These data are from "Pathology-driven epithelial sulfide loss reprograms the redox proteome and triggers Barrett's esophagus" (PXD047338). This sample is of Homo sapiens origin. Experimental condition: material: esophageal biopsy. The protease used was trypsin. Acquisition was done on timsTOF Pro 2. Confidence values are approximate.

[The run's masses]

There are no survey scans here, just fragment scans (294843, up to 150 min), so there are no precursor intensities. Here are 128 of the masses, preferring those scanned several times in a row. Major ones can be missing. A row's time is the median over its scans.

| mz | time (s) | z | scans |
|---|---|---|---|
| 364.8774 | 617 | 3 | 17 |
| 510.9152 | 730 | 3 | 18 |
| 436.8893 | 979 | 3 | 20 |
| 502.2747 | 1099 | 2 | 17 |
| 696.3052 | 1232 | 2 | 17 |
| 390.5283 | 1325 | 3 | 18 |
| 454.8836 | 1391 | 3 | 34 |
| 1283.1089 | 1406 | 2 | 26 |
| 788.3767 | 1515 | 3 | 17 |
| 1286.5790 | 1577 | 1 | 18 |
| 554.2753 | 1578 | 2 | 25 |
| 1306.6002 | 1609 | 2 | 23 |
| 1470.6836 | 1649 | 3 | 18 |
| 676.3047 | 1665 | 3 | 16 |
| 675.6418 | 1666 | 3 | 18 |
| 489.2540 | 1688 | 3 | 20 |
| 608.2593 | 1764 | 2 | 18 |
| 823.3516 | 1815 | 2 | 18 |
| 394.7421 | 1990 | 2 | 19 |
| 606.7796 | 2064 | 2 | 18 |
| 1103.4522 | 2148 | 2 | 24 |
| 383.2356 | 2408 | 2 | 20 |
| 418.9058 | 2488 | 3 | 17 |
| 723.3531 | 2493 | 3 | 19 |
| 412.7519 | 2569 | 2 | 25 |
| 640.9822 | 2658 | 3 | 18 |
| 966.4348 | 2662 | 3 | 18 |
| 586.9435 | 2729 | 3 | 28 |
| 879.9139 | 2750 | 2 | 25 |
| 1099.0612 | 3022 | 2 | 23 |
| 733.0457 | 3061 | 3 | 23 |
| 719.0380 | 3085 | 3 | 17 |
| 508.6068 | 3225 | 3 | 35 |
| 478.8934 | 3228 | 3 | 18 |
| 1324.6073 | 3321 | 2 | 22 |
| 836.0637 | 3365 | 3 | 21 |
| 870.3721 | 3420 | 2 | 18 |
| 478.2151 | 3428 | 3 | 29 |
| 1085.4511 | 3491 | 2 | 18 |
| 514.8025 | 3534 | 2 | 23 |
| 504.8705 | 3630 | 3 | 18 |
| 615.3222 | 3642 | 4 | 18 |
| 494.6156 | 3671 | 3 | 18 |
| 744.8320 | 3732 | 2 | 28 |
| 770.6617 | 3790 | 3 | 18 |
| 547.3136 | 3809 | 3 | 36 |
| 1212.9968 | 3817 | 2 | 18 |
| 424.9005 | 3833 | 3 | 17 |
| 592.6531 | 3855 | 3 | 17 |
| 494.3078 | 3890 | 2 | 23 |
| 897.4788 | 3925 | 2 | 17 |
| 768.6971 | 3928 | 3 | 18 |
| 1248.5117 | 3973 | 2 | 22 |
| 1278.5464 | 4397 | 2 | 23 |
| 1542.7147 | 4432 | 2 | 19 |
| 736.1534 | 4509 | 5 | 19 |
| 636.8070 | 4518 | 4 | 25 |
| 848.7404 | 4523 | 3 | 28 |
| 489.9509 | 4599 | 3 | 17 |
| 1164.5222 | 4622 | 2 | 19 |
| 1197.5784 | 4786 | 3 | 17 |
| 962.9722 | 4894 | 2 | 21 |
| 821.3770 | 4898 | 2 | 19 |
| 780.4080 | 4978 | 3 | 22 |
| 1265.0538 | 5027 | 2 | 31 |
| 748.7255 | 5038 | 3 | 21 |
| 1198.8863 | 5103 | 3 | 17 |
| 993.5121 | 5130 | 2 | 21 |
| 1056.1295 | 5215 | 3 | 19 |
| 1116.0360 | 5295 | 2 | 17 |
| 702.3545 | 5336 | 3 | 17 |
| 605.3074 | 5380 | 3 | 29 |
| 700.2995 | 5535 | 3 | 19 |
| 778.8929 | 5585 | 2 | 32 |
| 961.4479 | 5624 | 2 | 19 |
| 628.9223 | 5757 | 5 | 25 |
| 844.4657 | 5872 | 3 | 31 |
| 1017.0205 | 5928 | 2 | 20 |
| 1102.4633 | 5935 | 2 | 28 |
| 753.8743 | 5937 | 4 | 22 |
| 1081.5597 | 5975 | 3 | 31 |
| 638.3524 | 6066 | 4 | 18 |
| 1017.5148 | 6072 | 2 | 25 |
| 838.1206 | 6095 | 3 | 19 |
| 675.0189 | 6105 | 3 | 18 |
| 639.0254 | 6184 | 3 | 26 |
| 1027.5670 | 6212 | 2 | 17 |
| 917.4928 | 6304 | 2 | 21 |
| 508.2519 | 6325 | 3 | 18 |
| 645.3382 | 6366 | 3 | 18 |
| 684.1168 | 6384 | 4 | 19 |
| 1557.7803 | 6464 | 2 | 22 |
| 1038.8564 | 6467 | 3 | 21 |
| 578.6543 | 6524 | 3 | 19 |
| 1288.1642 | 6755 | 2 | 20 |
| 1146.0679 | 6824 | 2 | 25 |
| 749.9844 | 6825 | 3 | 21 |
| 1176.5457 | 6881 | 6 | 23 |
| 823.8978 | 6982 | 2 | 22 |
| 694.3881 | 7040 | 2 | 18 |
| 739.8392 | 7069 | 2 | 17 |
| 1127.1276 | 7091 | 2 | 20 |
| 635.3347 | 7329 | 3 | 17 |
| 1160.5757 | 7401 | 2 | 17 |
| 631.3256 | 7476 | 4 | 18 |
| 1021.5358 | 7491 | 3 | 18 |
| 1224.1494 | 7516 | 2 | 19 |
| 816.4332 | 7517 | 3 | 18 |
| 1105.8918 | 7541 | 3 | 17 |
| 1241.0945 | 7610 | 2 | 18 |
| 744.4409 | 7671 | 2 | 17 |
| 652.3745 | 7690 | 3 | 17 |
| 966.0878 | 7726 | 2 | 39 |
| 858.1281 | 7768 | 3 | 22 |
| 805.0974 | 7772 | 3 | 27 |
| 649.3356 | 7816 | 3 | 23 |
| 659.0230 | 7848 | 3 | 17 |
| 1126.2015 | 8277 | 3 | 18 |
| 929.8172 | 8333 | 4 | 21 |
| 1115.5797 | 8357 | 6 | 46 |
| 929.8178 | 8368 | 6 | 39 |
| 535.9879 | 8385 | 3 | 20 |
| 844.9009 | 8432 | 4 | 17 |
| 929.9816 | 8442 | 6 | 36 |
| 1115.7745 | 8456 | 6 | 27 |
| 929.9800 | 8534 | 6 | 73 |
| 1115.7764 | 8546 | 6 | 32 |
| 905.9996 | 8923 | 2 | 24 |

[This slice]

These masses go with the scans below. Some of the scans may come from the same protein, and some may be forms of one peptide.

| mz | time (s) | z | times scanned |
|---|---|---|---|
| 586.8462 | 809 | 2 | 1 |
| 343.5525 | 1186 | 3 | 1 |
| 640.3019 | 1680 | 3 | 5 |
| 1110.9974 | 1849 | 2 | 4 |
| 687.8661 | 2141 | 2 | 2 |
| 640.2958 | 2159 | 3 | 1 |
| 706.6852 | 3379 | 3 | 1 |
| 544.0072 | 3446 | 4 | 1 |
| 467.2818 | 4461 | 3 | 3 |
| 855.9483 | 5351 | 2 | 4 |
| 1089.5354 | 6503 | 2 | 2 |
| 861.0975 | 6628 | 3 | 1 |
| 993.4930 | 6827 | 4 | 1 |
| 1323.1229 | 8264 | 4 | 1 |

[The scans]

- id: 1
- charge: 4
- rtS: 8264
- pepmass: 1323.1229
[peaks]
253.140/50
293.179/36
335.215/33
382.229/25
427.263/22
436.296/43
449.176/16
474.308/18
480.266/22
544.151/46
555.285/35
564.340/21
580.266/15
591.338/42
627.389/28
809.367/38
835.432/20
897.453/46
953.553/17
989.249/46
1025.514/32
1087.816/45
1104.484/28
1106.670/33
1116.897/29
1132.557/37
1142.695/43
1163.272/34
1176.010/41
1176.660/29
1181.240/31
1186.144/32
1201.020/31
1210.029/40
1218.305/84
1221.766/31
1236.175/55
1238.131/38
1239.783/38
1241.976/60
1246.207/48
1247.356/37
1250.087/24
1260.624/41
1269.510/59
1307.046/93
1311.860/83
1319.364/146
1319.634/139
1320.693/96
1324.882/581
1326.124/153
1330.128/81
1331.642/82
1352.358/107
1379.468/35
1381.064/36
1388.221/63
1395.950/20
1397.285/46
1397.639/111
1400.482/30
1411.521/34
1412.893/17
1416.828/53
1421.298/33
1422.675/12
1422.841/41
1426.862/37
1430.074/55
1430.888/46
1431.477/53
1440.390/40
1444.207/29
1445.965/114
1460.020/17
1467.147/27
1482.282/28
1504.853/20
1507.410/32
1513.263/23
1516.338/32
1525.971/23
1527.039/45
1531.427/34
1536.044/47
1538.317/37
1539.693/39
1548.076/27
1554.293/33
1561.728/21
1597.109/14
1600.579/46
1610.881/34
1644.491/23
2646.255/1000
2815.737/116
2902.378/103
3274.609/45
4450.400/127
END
Best hit: unassigned

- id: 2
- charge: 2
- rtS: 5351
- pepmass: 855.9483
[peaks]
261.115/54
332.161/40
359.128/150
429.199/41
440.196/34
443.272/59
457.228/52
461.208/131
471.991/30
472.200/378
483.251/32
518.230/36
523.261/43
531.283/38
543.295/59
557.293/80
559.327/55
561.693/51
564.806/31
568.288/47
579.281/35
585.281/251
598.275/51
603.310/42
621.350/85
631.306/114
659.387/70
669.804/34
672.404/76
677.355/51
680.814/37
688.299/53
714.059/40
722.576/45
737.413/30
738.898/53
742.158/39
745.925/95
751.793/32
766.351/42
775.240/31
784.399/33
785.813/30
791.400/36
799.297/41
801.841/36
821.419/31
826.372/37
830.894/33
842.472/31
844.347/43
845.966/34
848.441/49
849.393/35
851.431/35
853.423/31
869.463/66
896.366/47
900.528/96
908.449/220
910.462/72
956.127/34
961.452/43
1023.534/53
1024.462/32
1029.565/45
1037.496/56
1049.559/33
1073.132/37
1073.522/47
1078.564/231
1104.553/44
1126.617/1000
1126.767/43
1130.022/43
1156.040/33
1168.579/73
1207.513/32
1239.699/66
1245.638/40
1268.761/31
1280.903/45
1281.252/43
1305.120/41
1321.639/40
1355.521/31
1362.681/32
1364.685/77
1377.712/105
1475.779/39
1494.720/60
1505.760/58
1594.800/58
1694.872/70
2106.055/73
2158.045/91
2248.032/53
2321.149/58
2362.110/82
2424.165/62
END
Best hit: EDNLIPEQINASIVR
Estimated confidence: 90%
Explained peaks:
- y6, 659.387
- y8 +QI, 900.528
- y9 +E, 1029.565
- y10 +P, 1126.617
- y11 +I, 1239.699
- b4, 472.200
- b5 +I, 585.281
- a5, 557.293
Probable co-eluting peptide: M(ox)ALEGIGIGSGQLGFSR (2+, m/z 854.94): b3 332.161, b4 461.208, b6 631.306, y8 851.431, y9 908.449, y11 1078.564, y14 1377.712

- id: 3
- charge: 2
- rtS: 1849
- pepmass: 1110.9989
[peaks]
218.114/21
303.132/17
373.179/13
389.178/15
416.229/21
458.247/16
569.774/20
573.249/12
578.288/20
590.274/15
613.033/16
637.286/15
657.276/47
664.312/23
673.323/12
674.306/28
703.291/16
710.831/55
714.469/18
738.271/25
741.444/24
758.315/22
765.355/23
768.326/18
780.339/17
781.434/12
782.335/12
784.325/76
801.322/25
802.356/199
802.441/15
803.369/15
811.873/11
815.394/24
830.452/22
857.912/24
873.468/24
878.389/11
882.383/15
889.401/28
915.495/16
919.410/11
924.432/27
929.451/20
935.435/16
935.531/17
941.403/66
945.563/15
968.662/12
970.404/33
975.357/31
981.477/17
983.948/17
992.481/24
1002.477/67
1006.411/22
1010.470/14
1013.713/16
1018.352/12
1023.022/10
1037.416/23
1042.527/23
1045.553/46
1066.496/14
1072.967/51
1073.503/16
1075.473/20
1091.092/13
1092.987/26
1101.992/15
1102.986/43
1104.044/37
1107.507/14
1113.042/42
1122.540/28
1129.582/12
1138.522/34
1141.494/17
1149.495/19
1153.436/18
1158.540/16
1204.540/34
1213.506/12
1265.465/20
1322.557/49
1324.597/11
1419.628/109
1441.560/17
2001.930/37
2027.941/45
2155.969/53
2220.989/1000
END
Best hit: VSEEQTQPPSPAGAGM(ox)STAM(ox)GR
Estimated confidence: 40%
Explained peaks:
- y10, 970.404
- y15, 1419.628
- b5, 573.249
- b7 +TQ, 802.356
- b6-NH3, 657.276
- b8-NH3, 882.383
- parent-H2O++, 1101.992
- parent, 2220.989

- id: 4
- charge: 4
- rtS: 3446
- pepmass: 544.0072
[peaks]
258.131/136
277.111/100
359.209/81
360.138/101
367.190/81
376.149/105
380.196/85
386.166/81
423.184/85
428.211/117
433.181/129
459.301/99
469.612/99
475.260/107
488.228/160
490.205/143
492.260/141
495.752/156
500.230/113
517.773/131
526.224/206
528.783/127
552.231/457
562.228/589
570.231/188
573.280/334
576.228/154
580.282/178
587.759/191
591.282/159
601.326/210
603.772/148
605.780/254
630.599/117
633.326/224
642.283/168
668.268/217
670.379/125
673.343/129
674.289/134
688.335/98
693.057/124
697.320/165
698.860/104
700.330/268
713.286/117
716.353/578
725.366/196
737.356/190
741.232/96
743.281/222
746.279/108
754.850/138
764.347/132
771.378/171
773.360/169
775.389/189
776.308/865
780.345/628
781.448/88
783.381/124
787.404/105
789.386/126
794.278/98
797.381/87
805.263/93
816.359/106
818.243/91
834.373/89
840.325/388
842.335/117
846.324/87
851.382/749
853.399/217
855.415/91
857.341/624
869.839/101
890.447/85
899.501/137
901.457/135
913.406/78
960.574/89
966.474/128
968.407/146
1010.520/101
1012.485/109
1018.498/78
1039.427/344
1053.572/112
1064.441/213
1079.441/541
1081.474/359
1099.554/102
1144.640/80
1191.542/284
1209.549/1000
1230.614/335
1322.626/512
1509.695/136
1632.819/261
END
Best hit: M(ox)REEYDKIQIADLM(ox)EEK
Estimated confidence: 99%
Explained peaks:
- y4, 552.231
- y6 +DL, 780.345
- y7 +A, 851.382
- b3 +M(ox)RE, 433.181
- b4 +E, 562.228
- b6 +YD, 840.325
- b7 +K, 968.407
- b8 +I, 1081.474
- b9 +Q, 1209.549
- b10 +I, 1322.626
- b12++ +AD, 754.850
- y12-NH3++, 716.353
- y13-H2O++, 797.381
- b9-H2O, 1191.542
- b11-H2O++, 688.335
- DLM(ox) internal, 376.149
- QIAD internal, 428.211

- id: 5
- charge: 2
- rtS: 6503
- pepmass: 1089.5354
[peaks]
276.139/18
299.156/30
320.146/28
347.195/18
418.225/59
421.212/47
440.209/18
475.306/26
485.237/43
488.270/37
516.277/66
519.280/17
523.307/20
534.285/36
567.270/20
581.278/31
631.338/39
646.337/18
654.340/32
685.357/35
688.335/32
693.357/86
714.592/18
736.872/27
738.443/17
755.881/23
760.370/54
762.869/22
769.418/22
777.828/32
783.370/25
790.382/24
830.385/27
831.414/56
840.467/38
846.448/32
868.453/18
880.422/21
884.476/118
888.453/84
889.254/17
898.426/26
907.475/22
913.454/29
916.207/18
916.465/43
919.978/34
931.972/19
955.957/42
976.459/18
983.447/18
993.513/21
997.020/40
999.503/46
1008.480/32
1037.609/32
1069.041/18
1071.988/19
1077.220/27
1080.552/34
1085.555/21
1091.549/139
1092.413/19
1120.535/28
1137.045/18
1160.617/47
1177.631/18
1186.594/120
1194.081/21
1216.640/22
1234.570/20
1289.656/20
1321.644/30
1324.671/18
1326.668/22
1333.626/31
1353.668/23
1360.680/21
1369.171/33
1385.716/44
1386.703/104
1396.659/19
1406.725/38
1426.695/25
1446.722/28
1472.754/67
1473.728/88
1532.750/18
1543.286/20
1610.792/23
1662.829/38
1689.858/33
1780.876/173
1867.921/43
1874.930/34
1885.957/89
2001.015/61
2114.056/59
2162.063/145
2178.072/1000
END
Best hit: M(ox)GIDISVLM(ox)GANIANEVAAEK
Estimated confidence: 90%
Explained peaks:
- y3 +AEK, 347.195
- y4 +A, 418.225
- y6 +EV, 646.337
- y7 +N, 760.370
- y8 +A, 831.414
- y12, 1186.594
- y13 +M(ox), 1333.626
- y14 +L, 1446.722
- b11, 1120.535
- b12 +N, 1234.570
- b15 +IAN, 1532.750
- parent-H2O++, 1080.552
- parent, 2178.072

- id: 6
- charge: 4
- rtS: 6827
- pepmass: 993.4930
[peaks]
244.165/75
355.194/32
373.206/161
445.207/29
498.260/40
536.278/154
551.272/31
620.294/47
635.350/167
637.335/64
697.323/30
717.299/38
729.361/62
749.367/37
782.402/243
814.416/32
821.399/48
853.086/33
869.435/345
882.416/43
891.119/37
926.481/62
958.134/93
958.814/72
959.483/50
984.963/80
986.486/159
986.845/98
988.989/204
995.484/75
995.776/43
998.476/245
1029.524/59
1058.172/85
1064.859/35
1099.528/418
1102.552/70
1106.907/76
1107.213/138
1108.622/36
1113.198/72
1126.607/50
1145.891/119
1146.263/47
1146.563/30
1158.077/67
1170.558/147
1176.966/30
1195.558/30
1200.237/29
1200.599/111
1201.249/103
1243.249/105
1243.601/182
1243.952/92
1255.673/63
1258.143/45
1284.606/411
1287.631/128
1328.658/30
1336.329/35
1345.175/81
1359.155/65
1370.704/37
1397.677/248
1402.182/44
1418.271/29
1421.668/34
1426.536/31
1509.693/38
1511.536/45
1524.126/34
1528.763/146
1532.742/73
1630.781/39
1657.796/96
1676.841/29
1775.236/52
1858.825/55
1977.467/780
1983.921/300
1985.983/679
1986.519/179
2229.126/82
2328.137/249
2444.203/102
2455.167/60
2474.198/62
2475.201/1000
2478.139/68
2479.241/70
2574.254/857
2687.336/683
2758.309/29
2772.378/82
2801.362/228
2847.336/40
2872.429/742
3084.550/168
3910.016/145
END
Best hit: LKTEPEEVSIEDSAQSDLKEVM(ox)VLNATESFVYEPK
Estimated confidence: 99%
Explained peaks:
- y2 +PK, 244.165
- y3 +E, 373.206
- y4 +Y, 536.278
- y5 +V, 635.350
- y6 +F, 782.402
- y7 +S, 869.435
- y8 +E, 998.476
- y9 +T, 1099.528
- y10 +A, 1170.558
- y11 +N, 1284.606
- y12 +L, 1397.677
- y20++, 1158.077
- b8, 926.481
- b10 +SI, 1126.607
- b13++ +EDS, 729.361
- b14 +A, 1528.763
- b17 +QSD, 1858.825
- b18++ +L, 986.486
- b21 +KEV, 2328.137
- b22 +M(ox), 2475.201
- b23 +V, 2574.254
- b23++, 1287.631
- b24 +L, 2687.336
- b25 +N, 2801.362
- b26 +A, 2872.429
- b26+++, 958.134
- b31+++, 1145.891
- b32+++ +Y, 1200.237
- b33+++ +E, 1243.249
- y3-H2O, 355.194
- b9-H2O++, 498.260
- b28-H2O, 3084.550
- parent-H2O++++, 988.989

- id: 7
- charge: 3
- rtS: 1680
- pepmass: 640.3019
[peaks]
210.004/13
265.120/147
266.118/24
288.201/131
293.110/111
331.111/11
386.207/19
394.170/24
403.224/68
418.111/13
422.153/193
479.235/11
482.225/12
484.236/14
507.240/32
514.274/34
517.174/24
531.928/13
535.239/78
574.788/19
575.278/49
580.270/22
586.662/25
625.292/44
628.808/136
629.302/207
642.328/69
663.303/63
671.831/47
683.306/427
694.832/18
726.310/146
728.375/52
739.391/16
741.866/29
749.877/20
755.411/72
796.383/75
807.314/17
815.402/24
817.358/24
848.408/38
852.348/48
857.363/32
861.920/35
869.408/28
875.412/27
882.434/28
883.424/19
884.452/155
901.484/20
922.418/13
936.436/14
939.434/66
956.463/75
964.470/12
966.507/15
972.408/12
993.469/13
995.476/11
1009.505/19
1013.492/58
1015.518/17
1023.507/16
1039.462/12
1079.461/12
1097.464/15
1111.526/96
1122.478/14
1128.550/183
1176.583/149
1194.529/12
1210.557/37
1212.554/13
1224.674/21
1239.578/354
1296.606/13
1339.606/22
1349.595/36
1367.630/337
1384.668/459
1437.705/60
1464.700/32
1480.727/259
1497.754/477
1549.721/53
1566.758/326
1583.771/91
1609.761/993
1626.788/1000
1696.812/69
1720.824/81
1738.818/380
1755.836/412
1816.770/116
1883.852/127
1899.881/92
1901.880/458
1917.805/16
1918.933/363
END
Best hit: not identified

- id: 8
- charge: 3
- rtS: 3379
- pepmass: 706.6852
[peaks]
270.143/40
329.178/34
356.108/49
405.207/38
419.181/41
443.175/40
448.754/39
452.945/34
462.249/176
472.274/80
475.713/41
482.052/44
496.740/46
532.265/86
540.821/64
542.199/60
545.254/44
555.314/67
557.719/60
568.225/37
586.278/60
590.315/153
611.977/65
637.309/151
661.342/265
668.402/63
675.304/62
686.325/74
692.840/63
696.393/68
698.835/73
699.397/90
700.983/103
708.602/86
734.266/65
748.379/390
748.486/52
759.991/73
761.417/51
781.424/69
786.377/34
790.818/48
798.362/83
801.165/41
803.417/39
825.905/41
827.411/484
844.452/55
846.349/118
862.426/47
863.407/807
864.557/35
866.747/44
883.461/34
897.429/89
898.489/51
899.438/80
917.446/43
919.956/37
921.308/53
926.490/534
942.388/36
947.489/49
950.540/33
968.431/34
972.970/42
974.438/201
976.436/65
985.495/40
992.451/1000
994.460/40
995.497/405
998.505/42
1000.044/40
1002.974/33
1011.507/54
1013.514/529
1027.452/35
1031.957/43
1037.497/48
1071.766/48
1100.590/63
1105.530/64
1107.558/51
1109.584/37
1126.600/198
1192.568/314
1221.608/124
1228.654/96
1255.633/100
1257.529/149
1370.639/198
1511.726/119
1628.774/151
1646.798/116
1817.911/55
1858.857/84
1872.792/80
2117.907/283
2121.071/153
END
Relative to scan 6, this peptide measures about 1852.91 Da lighter. Recurring here: scan 6's b8, b10 and b17.
Best hit: LKTEPEEVSIEDSAQSDLK
Estimated confidence: 99%
Explained peaks:
- y4, 462.249
- y5 +Q, 590.315
- y6 +A, 661.342
- y7 +S, 748.379
- y8 +D, 863.407
- y9 +E, 992.451
- y9++, 496.740
- y10 +I, 1105.530
- y11 +S, 1192.568
- y15, 1646.798
- y18++ +KTE, 1002.974
- b4, 472.274
- b7 +PEE, 827.411
- b8 +V, 926.490
- b9 +S, 1013.514
- b10 +I, 1126.600
- b11 +E, 1255.633
- b17, 1858.857
- y9-H2O, 974.438
- y12-H2O++, 637.309
- y15-H2O, 1628.774
- y18-NH3++, 994.460
- b7-H2O++, 405.207
- b9-H2O, 995.497
- b10-NH3, 1109.584
- b14-NH3, 1511.726
- a8, 898.489

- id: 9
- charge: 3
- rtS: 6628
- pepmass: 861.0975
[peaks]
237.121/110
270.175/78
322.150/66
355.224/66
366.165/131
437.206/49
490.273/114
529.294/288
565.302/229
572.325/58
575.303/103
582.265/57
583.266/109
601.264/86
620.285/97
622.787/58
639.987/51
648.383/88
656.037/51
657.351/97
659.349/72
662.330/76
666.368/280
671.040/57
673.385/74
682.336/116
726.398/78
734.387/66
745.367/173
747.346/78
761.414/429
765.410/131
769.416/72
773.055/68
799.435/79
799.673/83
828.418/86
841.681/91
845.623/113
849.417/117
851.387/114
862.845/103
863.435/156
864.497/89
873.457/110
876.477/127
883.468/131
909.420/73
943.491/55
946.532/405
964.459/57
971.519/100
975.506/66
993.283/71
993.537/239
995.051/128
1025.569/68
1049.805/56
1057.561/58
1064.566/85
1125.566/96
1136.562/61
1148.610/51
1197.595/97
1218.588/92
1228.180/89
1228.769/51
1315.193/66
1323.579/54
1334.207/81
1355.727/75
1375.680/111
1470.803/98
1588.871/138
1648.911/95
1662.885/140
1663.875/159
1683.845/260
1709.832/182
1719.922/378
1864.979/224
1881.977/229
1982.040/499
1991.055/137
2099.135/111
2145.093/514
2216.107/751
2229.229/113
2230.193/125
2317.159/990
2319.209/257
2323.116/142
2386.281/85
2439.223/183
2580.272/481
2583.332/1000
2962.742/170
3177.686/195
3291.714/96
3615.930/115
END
Best hit: TYTAYVDLEKDFAAEVVHPGDLK
Estimated confidence: 90%
Explained peaks:
- y5, 529.294
- y6 +H, 666.368
- y8 +VV, 864.497
- y9 +E, 993.537
- y10 +A, 1064.566
- y18, 1982.040
- y19 +Y, 2145.093
- y20 +A, 2216.107
- y21 +T, 2317.159
- b3 +TYT, 366.165
- b4 +A, 437.206
- y17-H2O, 1864.979
- b5-H2O, 582.265
- b8-H2O, 909.420
- a2, 237.121

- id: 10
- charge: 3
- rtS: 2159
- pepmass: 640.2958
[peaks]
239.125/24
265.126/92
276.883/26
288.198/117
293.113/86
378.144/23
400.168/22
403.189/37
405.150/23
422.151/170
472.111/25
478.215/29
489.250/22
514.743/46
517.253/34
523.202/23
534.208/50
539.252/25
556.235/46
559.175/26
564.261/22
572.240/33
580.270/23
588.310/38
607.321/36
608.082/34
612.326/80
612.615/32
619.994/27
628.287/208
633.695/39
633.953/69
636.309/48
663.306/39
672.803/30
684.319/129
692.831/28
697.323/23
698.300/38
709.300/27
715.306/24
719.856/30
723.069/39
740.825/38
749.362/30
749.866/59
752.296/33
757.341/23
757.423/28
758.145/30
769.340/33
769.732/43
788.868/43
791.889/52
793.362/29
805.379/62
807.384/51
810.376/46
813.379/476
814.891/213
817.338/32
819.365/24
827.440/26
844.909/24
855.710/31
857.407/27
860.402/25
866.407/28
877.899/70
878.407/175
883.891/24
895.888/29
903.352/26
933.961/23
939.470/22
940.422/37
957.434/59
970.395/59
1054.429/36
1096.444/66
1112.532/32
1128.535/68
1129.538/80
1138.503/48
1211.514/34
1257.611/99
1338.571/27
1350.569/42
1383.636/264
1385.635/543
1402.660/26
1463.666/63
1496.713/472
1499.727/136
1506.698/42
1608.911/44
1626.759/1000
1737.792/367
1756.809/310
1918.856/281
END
Best hit: EYEISMLNQM(ox)SWLMK
Estimated confidence: 40%
Close rivals: EYEISMLNQMSWLM(ox)K, 20%
Explained peaks for the first candidate:
- y11++, 692.831
- y12++ +I, 749.362
- y13 +E, 1626.759
- b2 +EY, 293.113
- b3 +E, 422.151
- b7, 866.407
- y6-H2O, 793.362
- y11-NH3++, 684.319
- y13-NH3++, 805.379
- parent, 1918.856

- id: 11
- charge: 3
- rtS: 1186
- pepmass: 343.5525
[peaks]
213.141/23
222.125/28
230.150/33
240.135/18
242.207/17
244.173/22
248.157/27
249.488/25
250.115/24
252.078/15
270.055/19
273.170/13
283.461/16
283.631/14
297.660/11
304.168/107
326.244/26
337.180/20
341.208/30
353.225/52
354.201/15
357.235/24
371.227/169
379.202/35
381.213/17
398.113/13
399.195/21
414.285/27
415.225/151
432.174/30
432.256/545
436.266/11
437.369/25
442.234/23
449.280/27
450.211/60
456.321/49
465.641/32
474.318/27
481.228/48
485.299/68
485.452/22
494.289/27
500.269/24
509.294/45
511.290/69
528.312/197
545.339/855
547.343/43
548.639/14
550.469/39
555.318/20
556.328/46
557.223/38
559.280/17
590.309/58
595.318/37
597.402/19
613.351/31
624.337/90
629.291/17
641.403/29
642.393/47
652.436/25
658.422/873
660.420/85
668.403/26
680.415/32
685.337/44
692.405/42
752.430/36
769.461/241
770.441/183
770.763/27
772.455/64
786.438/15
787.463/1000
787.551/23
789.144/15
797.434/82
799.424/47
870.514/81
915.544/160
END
Best hit: LKEILKER
Estimated confidence: 99%
Explained peaks:
- y3 +KER, 432.256
- y4 +L, 545.339
- y4++, 273.170
- y5 +I, 658.422
- y6 +E, 787.463
- y7 +K, 915.544
- b3 +LKE, 371.227
- b5 +IL, 597.402
- y3-NH3, 415.225
- y4-NH3, 528.312
- y5-NH3, 641.403
- y6-H2O, 769.461
- y6-NH3, 770.441
- y7-H2O++, 449.280
- b3-NH3, 354.201

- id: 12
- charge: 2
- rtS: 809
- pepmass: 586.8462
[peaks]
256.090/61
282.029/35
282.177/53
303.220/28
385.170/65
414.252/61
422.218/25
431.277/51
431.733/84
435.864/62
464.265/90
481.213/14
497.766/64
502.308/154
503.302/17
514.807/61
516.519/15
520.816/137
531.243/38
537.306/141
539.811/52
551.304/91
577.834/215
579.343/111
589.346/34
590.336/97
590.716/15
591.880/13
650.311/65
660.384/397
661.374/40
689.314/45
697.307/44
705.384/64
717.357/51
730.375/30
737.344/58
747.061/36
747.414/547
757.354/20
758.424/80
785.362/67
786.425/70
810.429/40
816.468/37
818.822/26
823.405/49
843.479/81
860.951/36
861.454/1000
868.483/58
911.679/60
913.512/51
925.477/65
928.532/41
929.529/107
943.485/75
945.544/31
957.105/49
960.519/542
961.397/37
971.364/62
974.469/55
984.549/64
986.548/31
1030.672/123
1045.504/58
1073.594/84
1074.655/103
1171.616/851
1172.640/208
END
Best hit: VLVNSASAQKR
Estimated confidence: 90%
Explained peaks:
- y3 +QKR, 431.277
- y4 +A, 502.308
- y5 +S, 589.346
- y6 +A, 660.384
- y7 +S, 747.414
- y8 +N, 861.454
- y9 +V, 960.519
- y10 +L, 1073.594
- y10++, 537.306
- y3-NH3, 414.252
- y7-NH3, 730.375
- y8-H2O++, 422.218
- y9-NH3, 943.485
- parent-H2O++, 577.834

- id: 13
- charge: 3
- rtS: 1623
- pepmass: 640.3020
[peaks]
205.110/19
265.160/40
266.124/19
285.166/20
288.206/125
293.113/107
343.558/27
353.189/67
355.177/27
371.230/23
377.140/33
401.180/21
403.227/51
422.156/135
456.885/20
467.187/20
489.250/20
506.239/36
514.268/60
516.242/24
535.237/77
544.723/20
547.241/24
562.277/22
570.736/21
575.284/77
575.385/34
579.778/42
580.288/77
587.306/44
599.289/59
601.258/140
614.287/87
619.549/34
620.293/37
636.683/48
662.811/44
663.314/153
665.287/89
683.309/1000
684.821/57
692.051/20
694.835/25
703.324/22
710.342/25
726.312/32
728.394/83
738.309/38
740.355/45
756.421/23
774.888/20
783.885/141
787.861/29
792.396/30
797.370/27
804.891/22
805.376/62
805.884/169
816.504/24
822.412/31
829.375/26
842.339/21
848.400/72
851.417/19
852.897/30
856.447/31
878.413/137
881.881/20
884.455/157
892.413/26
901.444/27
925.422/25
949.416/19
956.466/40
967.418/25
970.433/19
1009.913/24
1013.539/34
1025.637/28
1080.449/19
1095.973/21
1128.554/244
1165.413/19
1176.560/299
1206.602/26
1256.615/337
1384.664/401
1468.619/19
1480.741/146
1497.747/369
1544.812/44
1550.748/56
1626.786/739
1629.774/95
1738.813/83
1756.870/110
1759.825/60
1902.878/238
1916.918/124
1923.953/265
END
Best hit: no confident match

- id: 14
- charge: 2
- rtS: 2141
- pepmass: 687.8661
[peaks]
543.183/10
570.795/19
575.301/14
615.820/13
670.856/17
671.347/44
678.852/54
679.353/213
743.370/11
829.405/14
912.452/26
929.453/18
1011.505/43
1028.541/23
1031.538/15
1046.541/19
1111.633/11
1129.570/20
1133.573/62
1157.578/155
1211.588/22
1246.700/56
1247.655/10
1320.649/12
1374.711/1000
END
Best hit: QISSLRDEVEAK
Estimated confidence: 99%
Explained peaks:
- y5, 575.301
- y9, 1046.541
- y10 +S, 1133.573
- b8, 929.453
- b9 +V, 1028.541
- b10 +E, 1157.578
- y7-NH3, 829.405
- b8-NH3, 912.452
- b9-NH3, 1011.505
- b11-NH3, 1211.588
- parent-H2O++, 678.852
- parent-NH3++, 679.353
- parent, 1374.711

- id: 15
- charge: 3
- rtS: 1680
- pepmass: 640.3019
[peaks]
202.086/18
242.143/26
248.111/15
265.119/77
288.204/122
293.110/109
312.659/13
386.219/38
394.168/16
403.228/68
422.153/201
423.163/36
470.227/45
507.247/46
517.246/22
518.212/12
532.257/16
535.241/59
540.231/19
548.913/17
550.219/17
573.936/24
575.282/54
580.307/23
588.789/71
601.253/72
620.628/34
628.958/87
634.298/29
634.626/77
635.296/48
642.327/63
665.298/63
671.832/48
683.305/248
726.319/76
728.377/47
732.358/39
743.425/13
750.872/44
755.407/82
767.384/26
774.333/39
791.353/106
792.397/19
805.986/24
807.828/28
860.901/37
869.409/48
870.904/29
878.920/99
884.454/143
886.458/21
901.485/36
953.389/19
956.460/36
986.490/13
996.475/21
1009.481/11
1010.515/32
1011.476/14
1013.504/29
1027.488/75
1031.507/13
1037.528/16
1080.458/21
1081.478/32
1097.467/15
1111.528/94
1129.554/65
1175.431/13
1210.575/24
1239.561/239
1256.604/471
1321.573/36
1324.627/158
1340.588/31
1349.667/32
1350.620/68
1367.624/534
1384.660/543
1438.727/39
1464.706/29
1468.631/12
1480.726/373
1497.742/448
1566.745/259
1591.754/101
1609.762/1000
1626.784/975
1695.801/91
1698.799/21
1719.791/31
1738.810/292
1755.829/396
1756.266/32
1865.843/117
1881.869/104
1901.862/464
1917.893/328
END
Best hit: EYEISMLNQM(ox)SWLMK
Estimated confidence: 25%
Explained peaks:
- y7++, 470.227
- y11, 1384.660
- y12 +I, 1497.742
- y13 +E, 1626.784
- b2 +EY, 293.110
- b3 +E, 422.153
- b4 +I, 535.241
- y9-NH3++, 575.282
- y11-NH3, 1367.624
- y12-NH3, 1480.726
- y13-NH3, 1609.762
- a2, 265.119
- a3, 394.168
- a4, 507.247
- parent-H2O+++, 634.298
- parent-NH3+++, 634.626

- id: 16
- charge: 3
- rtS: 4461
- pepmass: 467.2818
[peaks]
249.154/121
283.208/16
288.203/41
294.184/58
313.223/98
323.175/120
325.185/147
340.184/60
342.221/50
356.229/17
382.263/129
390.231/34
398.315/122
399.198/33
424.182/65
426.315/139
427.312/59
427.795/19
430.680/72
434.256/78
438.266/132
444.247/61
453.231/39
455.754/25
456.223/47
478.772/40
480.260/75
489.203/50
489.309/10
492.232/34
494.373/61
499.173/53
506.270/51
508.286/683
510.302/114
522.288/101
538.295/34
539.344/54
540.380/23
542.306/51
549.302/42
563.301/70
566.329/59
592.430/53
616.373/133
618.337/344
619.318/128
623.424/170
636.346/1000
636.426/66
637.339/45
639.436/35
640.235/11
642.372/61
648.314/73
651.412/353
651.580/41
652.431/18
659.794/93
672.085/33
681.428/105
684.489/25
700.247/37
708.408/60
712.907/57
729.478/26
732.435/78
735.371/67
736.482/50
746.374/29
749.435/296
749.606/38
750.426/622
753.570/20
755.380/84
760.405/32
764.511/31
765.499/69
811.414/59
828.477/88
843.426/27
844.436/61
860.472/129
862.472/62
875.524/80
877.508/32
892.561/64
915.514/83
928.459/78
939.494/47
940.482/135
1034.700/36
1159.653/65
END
Best hit: IKAIPQLQGYLR
Estimated confidence: 99%
Explained peaks:
- y2 +LR, 288.203
- y4 +GY, 508.286
- y5 +Q, 636.346
- y6 +L, 749.435
- b3 +IKA, 313.223
- b4 +I, 426.315
- b6 +PQ, 651.412
- b7 +L, 764.511
- b8 +Q, 892.561
- y5-NH3, 619.318
- y7-NH3, 860.472
- b8-NH3, 875.524
- b8-NH3++, 438.266
- a4, 398.315
- a6, 623.424

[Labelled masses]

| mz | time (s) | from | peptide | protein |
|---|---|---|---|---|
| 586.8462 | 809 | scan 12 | VLVNSASAQKR | CLASP2 |
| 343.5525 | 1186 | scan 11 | LKEILKER | YARS1 |
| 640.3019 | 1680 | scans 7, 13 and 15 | EYEISMLNQM(ox)SWLMK (only a guess) | NUP205, if the peptide is right |
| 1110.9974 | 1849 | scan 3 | VSEEQTQPPSPAGAGM(ox)STAM(ox)GR (only a guess) | IFI16, if the peptide is right |
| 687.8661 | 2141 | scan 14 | QISSLRDEVEAK | KIF5B |
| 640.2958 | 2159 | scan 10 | EYEISMLNQM(ox)SWLMK (only a guess) | NUP205, if the peptide is right |
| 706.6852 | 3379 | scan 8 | LKTEPEEVSIEDSAQSDLK | IFI16 |
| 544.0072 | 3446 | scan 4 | M(ox)REEYDKIQIADLM(ox)EEK | IFI16 |
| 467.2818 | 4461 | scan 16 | IKAIPQLQGYLR | RPL6 |
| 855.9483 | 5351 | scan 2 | EDNLIPEQINASIVR | PTPN13 |
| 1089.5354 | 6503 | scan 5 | M(ox)GIDISVLM(ox)GANIANEVAAEK | GPD1L |
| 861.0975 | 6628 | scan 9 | TYTAYVDLEKDFAAEVVHPGDLK | YARS1 |
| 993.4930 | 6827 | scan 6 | LKTEPEEVSIEDSAQSDLKEVM(ox)VLNATESFVYEPK | IFI16 |
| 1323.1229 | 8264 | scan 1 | unknown | - |

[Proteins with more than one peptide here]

- Scans 4, 6 and 8: 3 peptides of Gamma-interferon-inducible protein 16 (IFI16, Q16666). These scans cover residues 39-55 and 560-594 of its 785 residues. Scan 3 may belong here too.
- Scans 9 and 11: 2 peptides of Tyrosine--tRNA ligase, cytoplasmic (YARS1, P54577). These scans cover residues 27-34 and 288-310 of its 528 residues.